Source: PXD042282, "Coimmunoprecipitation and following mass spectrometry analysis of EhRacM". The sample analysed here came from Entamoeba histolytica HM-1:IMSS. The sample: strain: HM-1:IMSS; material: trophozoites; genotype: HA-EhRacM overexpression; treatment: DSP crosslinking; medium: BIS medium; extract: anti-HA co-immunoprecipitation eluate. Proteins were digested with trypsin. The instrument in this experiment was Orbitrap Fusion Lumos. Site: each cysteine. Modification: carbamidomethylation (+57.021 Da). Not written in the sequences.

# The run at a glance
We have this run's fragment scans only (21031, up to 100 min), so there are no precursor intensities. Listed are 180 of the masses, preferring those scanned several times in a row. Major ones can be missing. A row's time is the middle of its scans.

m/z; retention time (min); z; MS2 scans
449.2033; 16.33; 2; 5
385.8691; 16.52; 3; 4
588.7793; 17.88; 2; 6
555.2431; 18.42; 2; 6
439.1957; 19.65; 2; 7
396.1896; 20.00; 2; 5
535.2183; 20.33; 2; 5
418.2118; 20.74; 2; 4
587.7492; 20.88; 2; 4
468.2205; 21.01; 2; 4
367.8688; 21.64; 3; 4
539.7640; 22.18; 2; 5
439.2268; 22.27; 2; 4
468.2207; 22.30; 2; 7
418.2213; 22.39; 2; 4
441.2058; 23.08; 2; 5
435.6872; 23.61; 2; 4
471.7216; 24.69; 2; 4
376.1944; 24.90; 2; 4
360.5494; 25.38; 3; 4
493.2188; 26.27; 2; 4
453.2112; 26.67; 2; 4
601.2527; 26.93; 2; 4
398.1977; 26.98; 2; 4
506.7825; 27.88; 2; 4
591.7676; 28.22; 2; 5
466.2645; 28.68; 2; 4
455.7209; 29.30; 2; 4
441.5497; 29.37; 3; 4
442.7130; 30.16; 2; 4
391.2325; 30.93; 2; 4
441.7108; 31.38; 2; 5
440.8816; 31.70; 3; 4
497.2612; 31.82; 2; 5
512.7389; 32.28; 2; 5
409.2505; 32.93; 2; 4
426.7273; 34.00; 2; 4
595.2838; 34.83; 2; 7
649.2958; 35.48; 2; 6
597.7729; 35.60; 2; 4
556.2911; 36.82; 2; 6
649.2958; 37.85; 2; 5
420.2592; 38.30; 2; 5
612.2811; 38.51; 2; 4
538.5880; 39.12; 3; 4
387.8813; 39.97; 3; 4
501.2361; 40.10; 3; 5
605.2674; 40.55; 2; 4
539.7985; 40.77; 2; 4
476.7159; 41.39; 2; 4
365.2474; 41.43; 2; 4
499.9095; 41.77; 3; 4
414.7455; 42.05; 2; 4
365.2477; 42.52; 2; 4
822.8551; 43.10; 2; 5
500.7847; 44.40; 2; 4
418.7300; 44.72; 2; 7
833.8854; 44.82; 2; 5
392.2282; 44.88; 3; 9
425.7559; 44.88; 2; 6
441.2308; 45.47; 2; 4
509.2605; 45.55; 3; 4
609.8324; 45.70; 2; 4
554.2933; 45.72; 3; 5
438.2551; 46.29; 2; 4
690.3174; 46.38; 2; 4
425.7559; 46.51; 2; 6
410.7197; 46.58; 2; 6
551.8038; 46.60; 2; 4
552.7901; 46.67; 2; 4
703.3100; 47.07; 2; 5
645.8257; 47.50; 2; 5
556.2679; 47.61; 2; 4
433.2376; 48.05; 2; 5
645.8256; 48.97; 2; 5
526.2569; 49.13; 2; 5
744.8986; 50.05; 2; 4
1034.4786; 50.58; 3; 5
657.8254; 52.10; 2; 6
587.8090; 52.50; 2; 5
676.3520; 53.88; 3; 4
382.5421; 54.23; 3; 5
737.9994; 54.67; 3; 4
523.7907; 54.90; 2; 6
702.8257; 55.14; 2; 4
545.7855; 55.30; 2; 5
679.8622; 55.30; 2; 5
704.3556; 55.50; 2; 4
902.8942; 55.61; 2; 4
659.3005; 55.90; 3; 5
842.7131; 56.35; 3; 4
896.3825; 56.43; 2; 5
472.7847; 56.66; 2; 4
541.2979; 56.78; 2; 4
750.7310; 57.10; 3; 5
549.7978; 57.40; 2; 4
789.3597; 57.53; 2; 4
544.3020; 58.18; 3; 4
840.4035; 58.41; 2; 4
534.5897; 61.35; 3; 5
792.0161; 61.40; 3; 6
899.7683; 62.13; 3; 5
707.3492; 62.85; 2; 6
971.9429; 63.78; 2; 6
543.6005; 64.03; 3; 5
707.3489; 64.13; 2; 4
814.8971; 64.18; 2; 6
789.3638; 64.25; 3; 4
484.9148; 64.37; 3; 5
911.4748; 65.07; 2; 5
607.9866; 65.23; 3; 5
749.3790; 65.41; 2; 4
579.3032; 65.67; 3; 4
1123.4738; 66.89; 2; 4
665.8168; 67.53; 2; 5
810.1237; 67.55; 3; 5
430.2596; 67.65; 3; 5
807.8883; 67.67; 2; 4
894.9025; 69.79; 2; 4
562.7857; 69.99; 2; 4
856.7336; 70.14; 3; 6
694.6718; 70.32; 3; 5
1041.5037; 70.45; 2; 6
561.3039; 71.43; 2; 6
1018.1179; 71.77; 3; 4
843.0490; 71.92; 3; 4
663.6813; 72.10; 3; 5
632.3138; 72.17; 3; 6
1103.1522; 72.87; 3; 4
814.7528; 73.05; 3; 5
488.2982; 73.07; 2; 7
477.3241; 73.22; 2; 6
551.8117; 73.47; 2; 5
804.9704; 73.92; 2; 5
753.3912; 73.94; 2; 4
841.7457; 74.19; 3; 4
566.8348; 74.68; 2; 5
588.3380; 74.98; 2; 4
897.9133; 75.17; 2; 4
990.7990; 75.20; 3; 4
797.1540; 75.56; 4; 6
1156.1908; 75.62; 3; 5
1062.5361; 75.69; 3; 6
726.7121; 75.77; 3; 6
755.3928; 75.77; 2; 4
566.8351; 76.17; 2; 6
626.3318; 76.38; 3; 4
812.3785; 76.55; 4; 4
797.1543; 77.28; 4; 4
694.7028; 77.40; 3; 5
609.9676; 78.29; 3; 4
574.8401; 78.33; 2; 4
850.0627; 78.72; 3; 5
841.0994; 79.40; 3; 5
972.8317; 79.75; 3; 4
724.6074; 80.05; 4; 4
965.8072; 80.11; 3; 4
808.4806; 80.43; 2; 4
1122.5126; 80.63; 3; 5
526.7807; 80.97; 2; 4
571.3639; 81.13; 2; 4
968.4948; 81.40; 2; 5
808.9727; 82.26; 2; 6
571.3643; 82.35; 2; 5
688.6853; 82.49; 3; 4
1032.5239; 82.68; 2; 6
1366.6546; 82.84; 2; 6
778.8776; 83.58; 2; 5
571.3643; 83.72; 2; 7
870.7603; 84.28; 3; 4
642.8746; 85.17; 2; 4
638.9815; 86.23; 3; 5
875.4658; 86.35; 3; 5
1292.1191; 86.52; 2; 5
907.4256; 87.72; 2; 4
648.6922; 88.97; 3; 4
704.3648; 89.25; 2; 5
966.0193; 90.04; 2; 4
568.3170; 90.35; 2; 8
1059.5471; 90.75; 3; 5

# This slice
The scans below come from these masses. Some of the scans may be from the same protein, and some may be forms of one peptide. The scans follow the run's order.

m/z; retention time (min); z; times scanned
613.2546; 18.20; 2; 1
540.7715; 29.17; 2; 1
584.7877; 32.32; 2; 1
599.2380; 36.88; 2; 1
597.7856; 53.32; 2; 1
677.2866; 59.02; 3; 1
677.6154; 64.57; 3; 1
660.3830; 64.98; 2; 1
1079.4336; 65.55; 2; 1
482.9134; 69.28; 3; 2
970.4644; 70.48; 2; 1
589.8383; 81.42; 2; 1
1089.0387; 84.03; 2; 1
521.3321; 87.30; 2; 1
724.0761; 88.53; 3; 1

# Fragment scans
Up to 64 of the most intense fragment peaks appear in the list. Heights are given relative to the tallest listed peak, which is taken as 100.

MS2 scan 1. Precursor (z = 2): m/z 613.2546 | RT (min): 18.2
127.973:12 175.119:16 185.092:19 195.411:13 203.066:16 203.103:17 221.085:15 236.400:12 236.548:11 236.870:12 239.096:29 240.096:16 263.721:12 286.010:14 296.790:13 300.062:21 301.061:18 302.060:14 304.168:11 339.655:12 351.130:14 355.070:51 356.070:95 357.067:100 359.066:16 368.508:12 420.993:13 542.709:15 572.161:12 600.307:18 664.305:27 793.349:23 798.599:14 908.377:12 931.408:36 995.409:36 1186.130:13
Labelled peaks: y1 +R = 175.119; y5 = 664.305; y6 +E = 793.349; y7 +D = 908.377; y8 +S = 995.409; y5-CH4SO = 600.307; y8-CH4SO = 931.408; a2 = 203.103
Top candidate: ETSDENEM[Oxidation]VR
Confidence: very likely, 95%
From: Rap-GAP domain-containing protein (EHI_125900, C4LVX6)

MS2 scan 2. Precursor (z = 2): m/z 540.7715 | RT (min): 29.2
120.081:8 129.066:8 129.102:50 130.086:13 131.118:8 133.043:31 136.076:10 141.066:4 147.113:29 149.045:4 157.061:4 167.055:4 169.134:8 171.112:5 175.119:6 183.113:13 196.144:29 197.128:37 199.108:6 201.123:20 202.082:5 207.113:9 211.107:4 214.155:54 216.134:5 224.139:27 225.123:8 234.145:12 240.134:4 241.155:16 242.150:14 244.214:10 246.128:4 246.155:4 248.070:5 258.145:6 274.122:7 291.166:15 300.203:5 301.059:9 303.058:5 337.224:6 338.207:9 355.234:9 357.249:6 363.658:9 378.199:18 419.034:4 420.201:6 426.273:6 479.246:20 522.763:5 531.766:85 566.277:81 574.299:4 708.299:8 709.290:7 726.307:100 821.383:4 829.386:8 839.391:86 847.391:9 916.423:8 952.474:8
Labelled peaks: y1 +K = 147.113; y2 +S = 234.145; y3 +G = 291.166; y4 +S = 378.199; y5 +T = 479.246; y6 +S = 566.277; y7 +C = 726.307; y7^2 = 363.658; y8 +L = 839.391; y8^2 = 420.201; y9 +L = 952.474; b2 +QL = 242.150; b3 +L = 355.234; b8 = 847.391; y1-H2O = 129.102; y1-NH3 = 130.086; y2-H2O = 216.134; y7-H2O = 708.299; y8-H2O = 821.383; b2-H2O = 224.139; b2-NH3 = 225.123; b3-H2O = 337.224; b3-NH3 = 338.207; b8-H2O = 829.386; b9-H2O = 916.423; a2 = 214.155; prec-H2O^2 = 531.766; LC-CO internal = 246.128; CS internal = 248.070; LC internal = 274.122; imm. C(cam) = 133.043
Top candidate: QLLCSTSGSK
Confidence: near certain, 99%
From: Uncharacterized protein (EHI_067090, C4MA45)

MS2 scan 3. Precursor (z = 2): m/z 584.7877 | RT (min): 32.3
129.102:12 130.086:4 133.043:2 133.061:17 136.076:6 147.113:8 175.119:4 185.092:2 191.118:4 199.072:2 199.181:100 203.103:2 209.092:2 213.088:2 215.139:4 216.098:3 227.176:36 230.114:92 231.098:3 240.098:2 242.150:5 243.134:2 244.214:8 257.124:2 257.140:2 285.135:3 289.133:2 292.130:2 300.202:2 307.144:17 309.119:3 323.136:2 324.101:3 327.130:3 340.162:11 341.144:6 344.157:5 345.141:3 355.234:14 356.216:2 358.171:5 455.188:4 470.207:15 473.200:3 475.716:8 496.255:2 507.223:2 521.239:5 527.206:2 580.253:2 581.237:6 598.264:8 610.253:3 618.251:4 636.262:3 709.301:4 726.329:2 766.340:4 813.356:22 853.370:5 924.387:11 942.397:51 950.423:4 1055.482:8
Labelled peaks: y1 +K = 147.113; y2 +C = 307.144; y3 +Y = 470.207; y4 +Q = 598.264; y5 +Q = 726.329; y6 +S = 813.356; y7 +E = 942.397; y8 +I = 1055.482; b2 +LI = 227.176; b3 +E = 356.216; y1-H2O = 129.102; y1-NH3 = 130.086; y2-H2O = 289.133; y4-H2O = 580.253; y4-NH3 = 581.237; y5-NH3 = 709.301; y7-H2O = 924.387; a2 = 199.181; IE-CO internal = 215.139; SQ internal = 216.098; IE internal = 243.134; QQ internal = 257.124; QY internal = 292.130; YC internal = 324.101; ESQ-H2O internal = 327.130; SQQ internal = 344.157; ESQ internal = 345.141; ESQQ internal = 473.200; SQQY internal = 507.223; imm. C(cam) = 133.043; imm. Y = 136.076
Top candidate: LIESQQYCK
Confidence: near certain, 99%
From: 1-acyl-glycerol-3-phosphate acyltransferase, putative (EHI_155730, C4LWC2)

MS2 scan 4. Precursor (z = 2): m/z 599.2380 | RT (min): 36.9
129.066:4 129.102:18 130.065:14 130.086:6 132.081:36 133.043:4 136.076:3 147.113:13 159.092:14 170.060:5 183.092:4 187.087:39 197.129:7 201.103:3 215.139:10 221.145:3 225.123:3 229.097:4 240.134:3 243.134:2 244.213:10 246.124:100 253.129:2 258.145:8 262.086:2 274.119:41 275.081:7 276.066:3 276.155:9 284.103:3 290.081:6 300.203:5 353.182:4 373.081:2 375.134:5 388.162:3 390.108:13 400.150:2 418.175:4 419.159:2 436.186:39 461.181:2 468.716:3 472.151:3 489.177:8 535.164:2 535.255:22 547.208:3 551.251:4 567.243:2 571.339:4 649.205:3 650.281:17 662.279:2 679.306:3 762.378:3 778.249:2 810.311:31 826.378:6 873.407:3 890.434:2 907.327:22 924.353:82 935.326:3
Labelled peaks: y1 +K = 147.113; y2 +E = 276.155; y3 +C = 436.186; y4 +V = 535.255; y5 +D = 650.281; y6 +C = 810.311; y7 +N = 924.353; b2 +SW = 274.119; b3 +N = 388.162; y1-H2O = 129.102; y1-NH3 = 130.086; y2-H2O = 258.145; y3-H2O = 418.175; y3-NH3 = 419.159; y7-NH3 = 907.327; y8-NH3^2 = 547.208; a2 = 246.124; CE-CO internal = 262.086; NC internal = 275.081; CD internal = 276.066; CE internal = 290.081; CDV internal = 375.134; NCD internal = 390.108; NCDV internal = 489.177; CDVC internal = 535.164; imm. C(cam) = 133.043; imm. W = 159.092
Top candidate: SWNCDVCEK
Confidence: near certain, 99%
From: Uncharacterized protein (EHI_067090, C4MA45)

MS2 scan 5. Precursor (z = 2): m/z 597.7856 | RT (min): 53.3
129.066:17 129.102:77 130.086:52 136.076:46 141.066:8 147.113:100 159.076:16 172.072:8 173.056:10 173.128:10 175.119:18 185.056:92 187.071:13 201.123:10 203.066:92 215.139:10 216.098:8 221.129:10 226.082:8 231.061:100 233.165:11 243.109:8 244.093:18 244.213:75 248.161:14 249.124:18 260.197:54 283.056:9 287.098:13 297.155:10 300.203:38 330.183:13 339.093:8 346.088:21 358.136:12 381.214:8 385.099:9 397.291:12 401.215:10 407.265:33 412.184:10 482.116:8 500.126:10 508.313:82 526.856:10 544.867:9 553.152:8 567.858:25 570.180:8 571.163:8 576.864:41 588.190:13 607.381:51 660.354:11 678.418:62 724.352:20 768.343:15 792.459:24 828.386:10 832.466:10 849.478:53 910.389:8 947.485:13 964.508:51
Labelled peaks: y1 +K = 147.113; y2 +I = 260.197; y3 +F = 407.265; y4 +T = 508.313; y5 +V = 607.381; y6 +A = 678.418; y7 +N = 792.459; y8 +G = 849.478; y9 +D = 964.508; b2 +DD = 231.061; b3 +D = 346.088; b6 +GNA = 588.190; y1-H2O = 129.102; y1-NH3 = 130.086; y9-NH3 = 947.485; b4-H2O = 385.099; b5-NH3 = 500.126; b6-H2O = 570.180; b6-NH3 = 571.163; a2 = 203.066; GN internal = 172.072; DG internal = 173.056; VT-CO internal = 173.128; VT internal = 201.123; TF-CO internal = 221.129; GNA internal = 243.109; TF internal = 249.124; DGN internal = 287.098; DGNA internal = 358.136
Top candidate: DDDGNAVTFIK
Confidence: near certain, 99%
From: Uncharacterized protein (EHI_067090, C4MA45)

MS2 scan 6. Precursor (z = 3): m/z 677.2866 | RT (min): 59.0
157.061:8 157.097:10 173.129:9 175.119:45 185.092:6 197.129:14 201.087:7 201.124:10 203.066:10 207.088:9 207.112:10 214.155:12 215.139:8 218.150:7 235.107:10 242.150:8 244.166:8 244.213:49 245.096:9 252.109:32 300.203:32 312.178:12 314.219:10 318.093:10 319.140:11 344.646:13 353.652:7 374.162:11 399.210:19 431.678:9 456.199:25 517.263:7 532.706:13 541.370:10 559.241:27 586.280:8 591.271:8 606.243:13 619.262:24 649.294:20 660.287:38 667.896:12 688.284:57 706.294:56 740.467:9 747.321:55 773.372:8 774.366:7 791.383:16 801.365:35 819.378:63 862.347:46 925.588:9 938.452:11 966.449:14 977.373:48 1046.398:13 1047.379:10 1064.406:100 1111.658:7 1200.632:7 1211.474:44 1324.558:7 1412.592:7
Labelled peaks: y1 +R = 175.119; y2 +H = 312.178; y3 +S = 399.210; y4 +C = 559.241; y5 +T = 660.287; y6 +S = 747.321; y6^2 = 374.162; y7 +D = 862.347; y7^2 = 431.678; y8 +D = 977.373; y9 +S = 1064.406; y9^2 = 532.706; y10 +F = 1211.474; y10^2 = 606.243; y11 +L = 1324.558; b2 +HN = 252.109; b4 +GF = 456.199; b5 +Y = 619.262; b6 +S = 706.294; b6^2 = 353.652; b7 +L = 819.378; b8 +F = 966.449; y9-H2O = 1046.398; y9-NH3 = 1047.379; b6-H2O = 688.284; b6-H2O^2 = 344.646; b7-H2O = 801.365; a5 = 591.271; a7 = 791.383; a8 = 938.452; SL-CO internal = 173.129; SL internal = 201.124; SD internal = 203.066; FS-CO internal = 207.112; FS internal = 235.107; SDD internal = 318.093; NGF internal = 319.140
Top candidate: HNGFYSLFSDDSTCSHR
Confidence: near certain, 99%
From: Uncharacterized protein (EHI_067090, C4MA45)

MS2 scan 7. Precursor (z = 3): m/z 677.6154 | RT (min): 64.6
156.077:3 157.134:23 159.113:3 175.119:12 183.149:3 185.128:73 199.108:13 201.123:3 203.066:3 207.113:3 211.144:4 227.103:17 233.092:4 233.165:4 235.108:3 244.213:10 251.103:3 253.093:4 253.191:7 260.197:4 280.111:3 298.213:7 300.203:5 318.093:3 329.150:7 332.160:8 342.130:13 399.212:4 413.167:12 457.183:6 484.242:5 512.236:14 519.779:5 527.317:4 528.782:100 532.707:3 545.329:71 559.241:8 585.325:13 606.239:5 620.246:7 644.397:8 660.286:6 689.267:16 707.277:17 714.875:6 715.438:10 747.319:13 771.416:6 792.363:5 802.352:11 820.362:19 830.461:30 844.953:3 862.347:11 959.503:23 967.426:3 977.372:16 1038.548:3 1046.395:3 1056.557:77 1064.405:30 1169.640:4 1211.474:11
Relative to scan 6, the neutral mass is about 0.99 Da heavier. The peaks in common include that scan's y5, y6, y7, y8, y9, y9^2, y10 and y10^2. Moved by the same mass: scan 6's b2 to 253.093, b4 to 457.183, b5 to 620.246, b6 to 707.277, b7 to 820.362.
Labelled peaks: y1 +R = 175.119; y3 +SH = 399.212; y4 +C = 559.241; y5 +T = 660.286; y6 +S = 747.319; y7 +D = 862.347; y8 +D = 977.372; y9 +S = 1064.405; y9^2 = 532.707; y10 +F = 1211.474; y10^2 = 606.239; b2 +HN[Deamidated] = 253.093; b4 +GF = 457.183; b5 +Y = 620.246; b6 +S = 707.277; b7 +L = 820.362; b8 +F = 967.426; y9-H2O = 1046.395; b6-H2O = 689.267; b7-H2O = 802.352; a7 = 792.363; SDD internal = 318.093
Top candidate: HN[Deamidated]GFYSLFSDDSTCSHR
Confidence: near certain, 98%
From: Uncharacterized protein (EHI_067090, C4MA45)

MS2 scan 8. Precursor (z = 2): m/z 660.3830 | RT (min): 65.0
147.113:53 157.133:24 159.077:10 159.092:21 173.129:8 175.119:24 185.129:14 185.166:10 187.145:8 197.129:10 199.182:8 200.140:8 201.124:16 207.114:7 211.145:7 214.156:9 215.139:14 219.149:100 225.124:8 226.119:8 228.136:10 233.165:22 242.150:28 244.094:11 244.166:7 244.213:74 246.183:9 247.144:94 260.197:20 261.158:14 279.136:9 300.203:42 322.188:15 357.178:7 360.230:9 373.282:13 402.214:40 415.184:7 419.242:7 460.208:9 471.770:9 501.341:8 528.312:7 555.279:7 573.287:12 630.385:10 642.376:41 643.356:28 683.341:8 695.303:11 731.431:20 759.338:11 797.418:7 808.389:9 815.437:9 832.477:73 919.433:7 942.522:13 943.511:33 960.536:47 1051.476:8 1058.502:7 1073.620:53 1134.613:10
Labelled peaks: y1 +K = 147.113; y2 +I = 260.197; y3 +L = 373.282; y4 +Q = 501.341; y5 +E = 630.385; y6 +T = 731.431; y7 +T = 832.477; y8 +Q = 960.536; y9 +L = 1073.620; b2 +VF = 247.144; b3 +L = 360.230; y8-H2O = 942.522; y8-NH3 = 943.511; y8-H2O^2 = 471.770; y9-H2O^2 = 528.312; a2 = 219.149; LQ-CO internal = 214.156; FL-CO internal = 233.165; LQ internal = 242.150; FL internal = 261.158; QTTE internal = 460.208
Top candidate: VFLQTTEQLIK
Confidence: near certain, 99%
From: Rap-GAP domain-containing protein (EHI_125900, C4LVX6)

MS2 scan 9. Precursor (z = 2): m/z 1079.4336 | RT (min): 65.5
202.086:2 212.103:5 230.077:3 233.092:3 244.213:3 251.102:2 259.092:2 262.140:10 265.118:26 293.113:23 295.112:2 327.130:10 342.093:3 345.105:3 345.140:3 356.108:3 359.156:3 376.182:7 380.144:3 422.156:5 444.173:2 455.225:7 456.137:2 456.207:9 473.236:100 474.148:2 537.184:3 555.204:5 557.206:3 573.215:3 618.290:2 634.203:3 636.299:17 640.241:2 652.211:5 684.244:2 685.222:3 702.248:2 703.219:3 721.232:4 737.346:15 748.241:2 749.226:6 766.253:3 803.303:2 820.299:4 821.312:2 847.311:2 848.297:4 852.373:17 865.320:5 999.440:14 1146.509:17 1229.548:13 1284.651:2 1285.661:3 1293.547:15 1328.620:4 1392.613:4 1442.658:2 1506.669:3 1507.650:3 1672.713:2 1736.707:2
Labelled peaks: y2 +DK = 262.140; y3 +N = 376.182; y4 +P = 473.236; y5 +Y = 636.299; y6 +T = 737.346; y7 +D = 852.373; y8 +F = 999.440; y9 +F = 1146.509; y10 +M[Oxidation] = 1293.547; y11 +V = 1392.613; y12 +N = 1506.669; y14 +DD = 1736.707; b2 +YE = 293.113; b3 +E = 422.156; b4 +D = 537.184; b5 +D = 652.211; b6 +N = 766.253; b7 +V = 865.320; y3-NH3 = 359.156; y4-H2O = 455.225; y4-NH3 = 456.207; y5-H2O = 618.290; y10-CH4SO = 1229.548; y11-CH4SO = 1328.620; y12-CH4SO = 1442.658; y14-CH4SO = 1672.713; b5-H2O = 634.203; b6-H2O = 748.241; b6-NH3 = 749.226; b7-H2O = 847.311; b7-NH3 = 848.297; a2 = 265.118; PN internal = 212.103; DN internal = 230.077; EE internal = 259.092; M[Oxidation]F internal = 295.112; PND internal = 327.130; DDN internal = 345.105; DTY internal = 380.144; DDNV internal = 444.173; EDDN internal = 474.148; M[Oxidation]FFD internal = 557.206
Top candidate: YEEDDNVM[Oxidation]FFDTYPNDK
Confidence: near certain, 99%
From: Uncharacterized protein (EHI_067090, C4MA45)

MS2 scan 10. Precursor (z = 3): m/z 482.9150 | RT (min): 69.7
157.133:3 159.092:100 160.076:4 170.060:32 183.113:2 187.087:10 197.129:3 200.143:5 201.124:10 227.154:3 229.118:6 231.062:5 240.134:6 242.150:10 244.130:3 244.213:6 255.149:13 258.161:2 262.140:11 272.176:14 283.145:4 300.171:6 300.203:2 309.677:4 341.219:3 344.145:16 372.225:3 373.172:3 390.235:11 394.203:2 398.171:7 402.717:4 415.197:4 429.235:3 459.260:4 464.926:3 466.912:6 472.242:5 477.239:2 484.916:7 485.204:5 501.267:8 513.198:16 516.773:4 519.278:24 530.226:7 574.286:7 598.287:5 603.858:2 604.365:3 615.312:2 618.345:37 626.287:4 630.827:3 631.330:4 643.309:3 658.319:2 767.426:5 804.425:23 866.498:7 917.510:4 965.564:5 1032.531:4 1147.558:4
Labelled peaks: y2 +DK = 262.140; y3 +K = 390.235; y4 +E = 519.278; y5 +V = 618.345; y5^2 = 309.677; y6 +W = 804.425; y6^2 = 402.717; y7 +L = 917.510; y7^2 = 459.260; y8 +D = 1032.531; y8^2 = 516.773; y9 +D = 1147.558; y9^2 = 574.286; y10^2 +L = 630.827; b2 +WL = 300.171; b3 +D = 415.197; b4 +D = 530.226; b5 +L = 643.309; y2-H2O = 244.130; y3-H2O = 372.225; y4-H2O = 501.267; y6-NH3^2 = 394.203; a2 = 272.176; a5 = 615.312; prec-NH3^3 = 477.239; LD-CO internal = 201.124; LD internal = 229.118; DD internal = 231.062; LDD internal = 344.145; EKD internal = 373.172; VEKD internal = 472.242; imm. W = 159.092; y10^2 13C = 631.330
Top candidate: WLDDLWVEKDK
Confidence: near certain, 99%
From: 1-acyl-glycerol-3-phosphate acyltransferase, putative (EHI_155730, C4LWC2)

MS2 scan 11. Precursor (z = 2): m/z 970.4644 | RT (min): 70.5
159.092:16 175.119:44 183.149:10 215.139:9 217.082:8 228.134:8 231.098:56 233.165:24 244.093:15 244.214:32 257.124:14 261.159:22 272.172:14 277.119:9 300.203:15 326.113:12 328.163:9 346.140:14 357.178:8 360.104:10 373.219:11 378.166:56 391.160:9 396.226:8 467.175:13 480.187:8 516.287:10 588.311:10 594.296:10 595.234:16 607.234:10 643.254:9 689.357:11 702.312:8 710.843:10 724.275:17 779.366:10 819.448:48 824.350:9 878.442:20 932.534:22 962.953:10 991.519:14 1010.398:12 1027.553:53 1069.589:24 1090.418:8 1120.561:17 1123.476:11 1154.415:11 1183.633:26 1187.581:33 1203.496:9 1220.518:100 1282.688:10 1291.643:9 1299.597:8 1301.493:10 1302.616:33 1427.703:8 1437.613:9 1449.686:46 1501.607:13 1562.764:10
Labelled peaks: y1 +R = 175.119; y2 +P = 272.172; y3 +T = 373.219; y5 +QS = 588.311; y6 +T = 689.357; y9 +PQL = 1027.553; y10 +C = 1187.581; y10^2 = 594.296; y11 +D = 1302.616; y12 +F = 1449.686; y13 +I = 1562.764; b2 +TE = 231.098; b3 +F = 378.166
Top candidate: TEFIFDCPQLTQSTPR
Confidence: near certain, 99%
From: Rap-GAP domain-containing protein (EHI_125900, C4LVX6)

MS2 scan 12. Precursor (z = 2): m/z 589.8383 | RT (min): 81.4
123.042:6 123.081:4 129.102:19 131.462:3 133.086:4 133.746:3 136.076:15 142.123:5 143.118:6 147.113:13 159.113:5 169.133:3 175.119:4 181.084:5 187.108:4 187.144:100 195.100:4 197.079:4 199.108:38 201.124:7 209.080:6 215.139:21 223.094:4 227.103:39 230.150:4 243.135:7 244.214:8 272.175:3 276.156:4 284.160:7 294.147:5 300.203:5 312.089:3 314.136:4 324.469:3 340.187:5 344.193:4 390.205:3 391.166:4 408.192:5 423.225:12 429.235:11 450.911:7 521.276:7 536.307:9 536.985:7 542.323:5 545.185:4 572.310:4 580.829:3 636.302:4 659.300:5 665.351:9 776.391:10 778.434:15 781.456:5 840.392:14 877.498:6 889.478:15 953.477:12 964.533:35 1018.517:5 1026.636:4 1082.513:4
Labelled peaks: y1 +K = 147.113; y2 +E = 276.156; y3 +F = 423.225; y4 +L = 536.307; y5 +E = 665.351; y6 +I = 778.434; y7 +V = 877.498; y8 +S = 964.533; b2 +TL = 215.139; y1-H2O = 129.102; b3-H2O = 284.160; a2 = 187.144; prec-H2O^2 = 580.829; ELF internal = 390.205; SVIE internal = 429.235
Top candidate: TLSVIELFEK
Confidence: near certain, 99%
From: Uncharacterized protein (EHI_053850, C4MBD9)

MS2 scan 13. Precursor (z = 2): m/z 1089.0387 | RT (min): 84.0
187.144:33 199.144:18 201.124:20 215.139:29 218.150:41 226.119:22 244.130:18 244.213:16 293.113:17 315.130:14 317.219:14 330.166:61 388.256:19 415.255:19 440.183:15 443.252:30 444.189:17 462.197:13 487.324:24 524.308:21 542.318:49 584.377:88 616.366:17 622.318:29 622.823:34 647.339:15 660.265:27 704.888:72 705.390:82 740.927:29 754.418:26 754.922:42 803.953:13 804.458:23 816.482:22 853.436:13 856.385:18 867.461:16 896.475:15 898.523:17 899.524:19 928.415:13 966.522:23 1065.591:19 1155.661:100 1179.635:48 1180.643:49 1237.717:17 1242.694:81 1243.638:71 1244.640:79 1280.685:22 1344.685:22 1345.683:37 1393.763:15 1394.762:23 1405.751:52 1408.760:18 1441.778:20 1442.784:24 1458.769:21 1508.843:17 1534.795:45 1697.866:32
Labelled peaks: y4 = 487.324; y5 +E = 616.366; y7 +SL = 816.482; y10 +PEL = 1155.661; y11 +S = 1242.694; y12 +Y = 1405.751; y13 +E = 1534.795; y14 +Y = 1697.866; b4-H2O = 315.130; b5-H2O = 462.197; FYE internal = 440.183
Top candidate: ASSSFYEYSPELSLENIIK
Confidence: very likely, 90%
From: Rap-GAP domain-containing protein (EHI_125900, C4LVX6)
Probable co-eluting peptide: TLDIVIKDPQIDGVVVVLTPQAM[Oxidation]TDPVAVAK/3 at m/z 1087.94, with b2 = 215.139; y2 = 218.150; y3 = 317.219; b3 = 330.166; y4 = 388.256; b4 = 443.252; b5 = 542.318; y6 = 584.377; b8 = 898.523; y12 = 1243.638; y13 = 1344.685; b13 = 1408.760

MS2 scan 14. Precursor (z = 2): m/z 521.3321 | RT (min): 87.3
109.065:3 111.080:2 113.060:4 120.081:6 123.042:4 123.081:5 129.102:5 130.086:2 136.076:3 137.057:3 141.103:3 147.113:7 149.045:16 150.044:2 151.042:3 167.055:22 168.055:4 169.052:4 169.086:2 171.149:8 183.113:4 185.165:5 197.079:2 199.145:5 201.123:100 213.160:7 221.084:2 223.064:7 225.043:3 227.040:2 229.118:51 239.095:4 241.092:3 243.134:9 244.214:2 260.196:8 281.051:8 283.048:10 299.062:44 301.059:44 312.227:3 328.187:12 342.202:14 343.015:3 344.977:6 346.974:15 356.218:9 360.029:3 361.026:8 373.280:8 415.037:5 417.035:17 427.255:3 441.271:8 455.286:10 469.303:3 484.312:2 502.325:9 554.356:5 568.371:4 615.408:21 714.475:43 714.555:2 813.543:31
Labelled peaks: y1 +K = 147.113; y2 +L = 260.196; y3 +L = 373.280; y4 +E = 502.325; y5 +L = 615.408; y6 +V = 714.475; y7 +V = 813.543; b2 +DL = 229.118; b3 +V = 328.187; b4 +V = 427.255; y1-H2O = 129.102; y1-NH3 = 130.086; y4-H2O = 484.312; a2 = 201.123; VV-CO internal = 171.149; LV-CO internal = 185.165; VV internal = 199.145; LV internal = 213.160; LE internal = 243.134; LVV internal = 312.227; VLE internal = 342.202; LEL internal = 356.218; VVLE internal = 441.271; VLEL internal = 455.286; LELL internal = 469.303
Top candidate: DLVVLELLK
Confidence: near certain, 99%
From: ATP-dependent RNA helicase (EHI_052790, C4M3R8)

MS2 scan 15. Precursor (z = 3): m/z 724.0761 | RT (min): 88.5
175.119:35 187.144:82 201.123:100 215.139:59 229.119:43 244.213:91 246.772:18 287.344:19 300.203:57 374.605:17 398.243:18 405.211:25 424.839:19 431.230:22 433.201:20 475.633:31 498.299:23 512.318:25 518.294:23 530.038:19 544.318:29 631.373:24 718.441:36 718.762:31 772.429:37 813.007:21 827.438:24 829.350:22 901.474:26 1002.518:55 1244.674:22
Labelled peaks: y1 +R = 175.119; y3 +QQ = 431.230; y4 +L = 544.318; y6 +DL = 772.429; y7 +E = 901.474; y8 +T = 1002.518; b2 +TI = 215.139; a2 = 187.144
Top candidate: TILSAQTLVIQTEDLLQQR
Confidence: very likely, 90%
From: Uncharacterized protein (EHI_053850, C4MBD9)

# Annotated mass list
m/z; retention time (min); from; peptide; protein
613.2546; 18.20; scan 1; ETSDENEM[Oxidation]VR; Rap-GAP domain-containing protein (C4LVX6)
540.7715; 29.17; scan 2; QLLCSTSGSK; Uncharacterized protein (C4MA45)
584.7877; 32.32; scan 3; LIESQQYCK; 1-acyl-glycerol-3-phosphate acyltransferase, putative (C4LWC2)
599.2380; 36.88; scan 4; SWNCDVCEK; Uncharacterized protein (C4MA45)
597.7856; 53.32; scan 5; DDDGNAVTFIK; Uncharacterized protein (C4MA45)
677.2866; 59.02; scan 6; HNGFYSLFSDDSTCSHR; Uncharacterized protein (C4MA45)
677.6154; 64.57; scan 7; HN[Deamidated]GFYSLFSDDSTCSHR; Uncharacterized protein (C4MA45)
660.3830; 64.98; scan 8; VFLQTTEQLIK; Rap-GAP domain-containing protein (C4LVX6)
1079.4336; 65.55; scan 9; YEEDDNVM[Oxidation]FFDTYPNDK; Uncharacterized protein (C4MA45)
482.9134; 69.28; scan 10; WLDDLWVEKDK; 1-acyl-glycerol-3-phosphate acyltransferase, putative (C4LWC2)
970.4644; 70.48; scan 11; TEFIFDCPQLTQSTPR; Rap-GAP domain-containing protein (C4LVX6)
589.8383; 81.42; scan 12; TLSVIELFEK; Uncharacterized protein (C4MBD9)
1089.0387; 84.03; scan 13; ASSSFYEYSPELSLENIIK; Rap-GAP domain-containing protein (C4LVX6)
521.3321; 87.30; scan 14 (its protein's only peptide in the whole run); DLVVLELLK; ATP-dependent RNA helicase (C4M3R8) (rests on one peptide)
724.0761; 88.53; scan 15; TILSAQTLVIQTEDLLQQR; Uncharacterized protein (C4MBD9)

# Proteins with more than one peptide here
- Scans 1, 8, 11 and 13: 4 peptides of Rap-GAP domain-containing protein (EHI_125900, C4LVX6). These scans cover residues 642-651, 736-754, 804-814 and 868-883 of its 1179 residues.
- Scans 2, 4, 5, 6, 7 and 9: 5 peptides of Uncharacterized protein (EHI_067090, C4MA45). These scans cover residues 25-35, 89-98, 111-127, 152-168 and 180-188 of its 212 residues.
- Scans 3 and 10: 2 peptides of 1-acyl-glycerol-3-phosphate acyltransferase, putative (EHI_155730, C4LWC2). These scans cover residues 187-195 and 274-284 of its 323 residues.
- Scans 12 and 15: 2 peptides of Uncharacterized protein (EHI_053850, C4MBD9). These scans cover residues 20-29 and 324-342 of its 652 residues.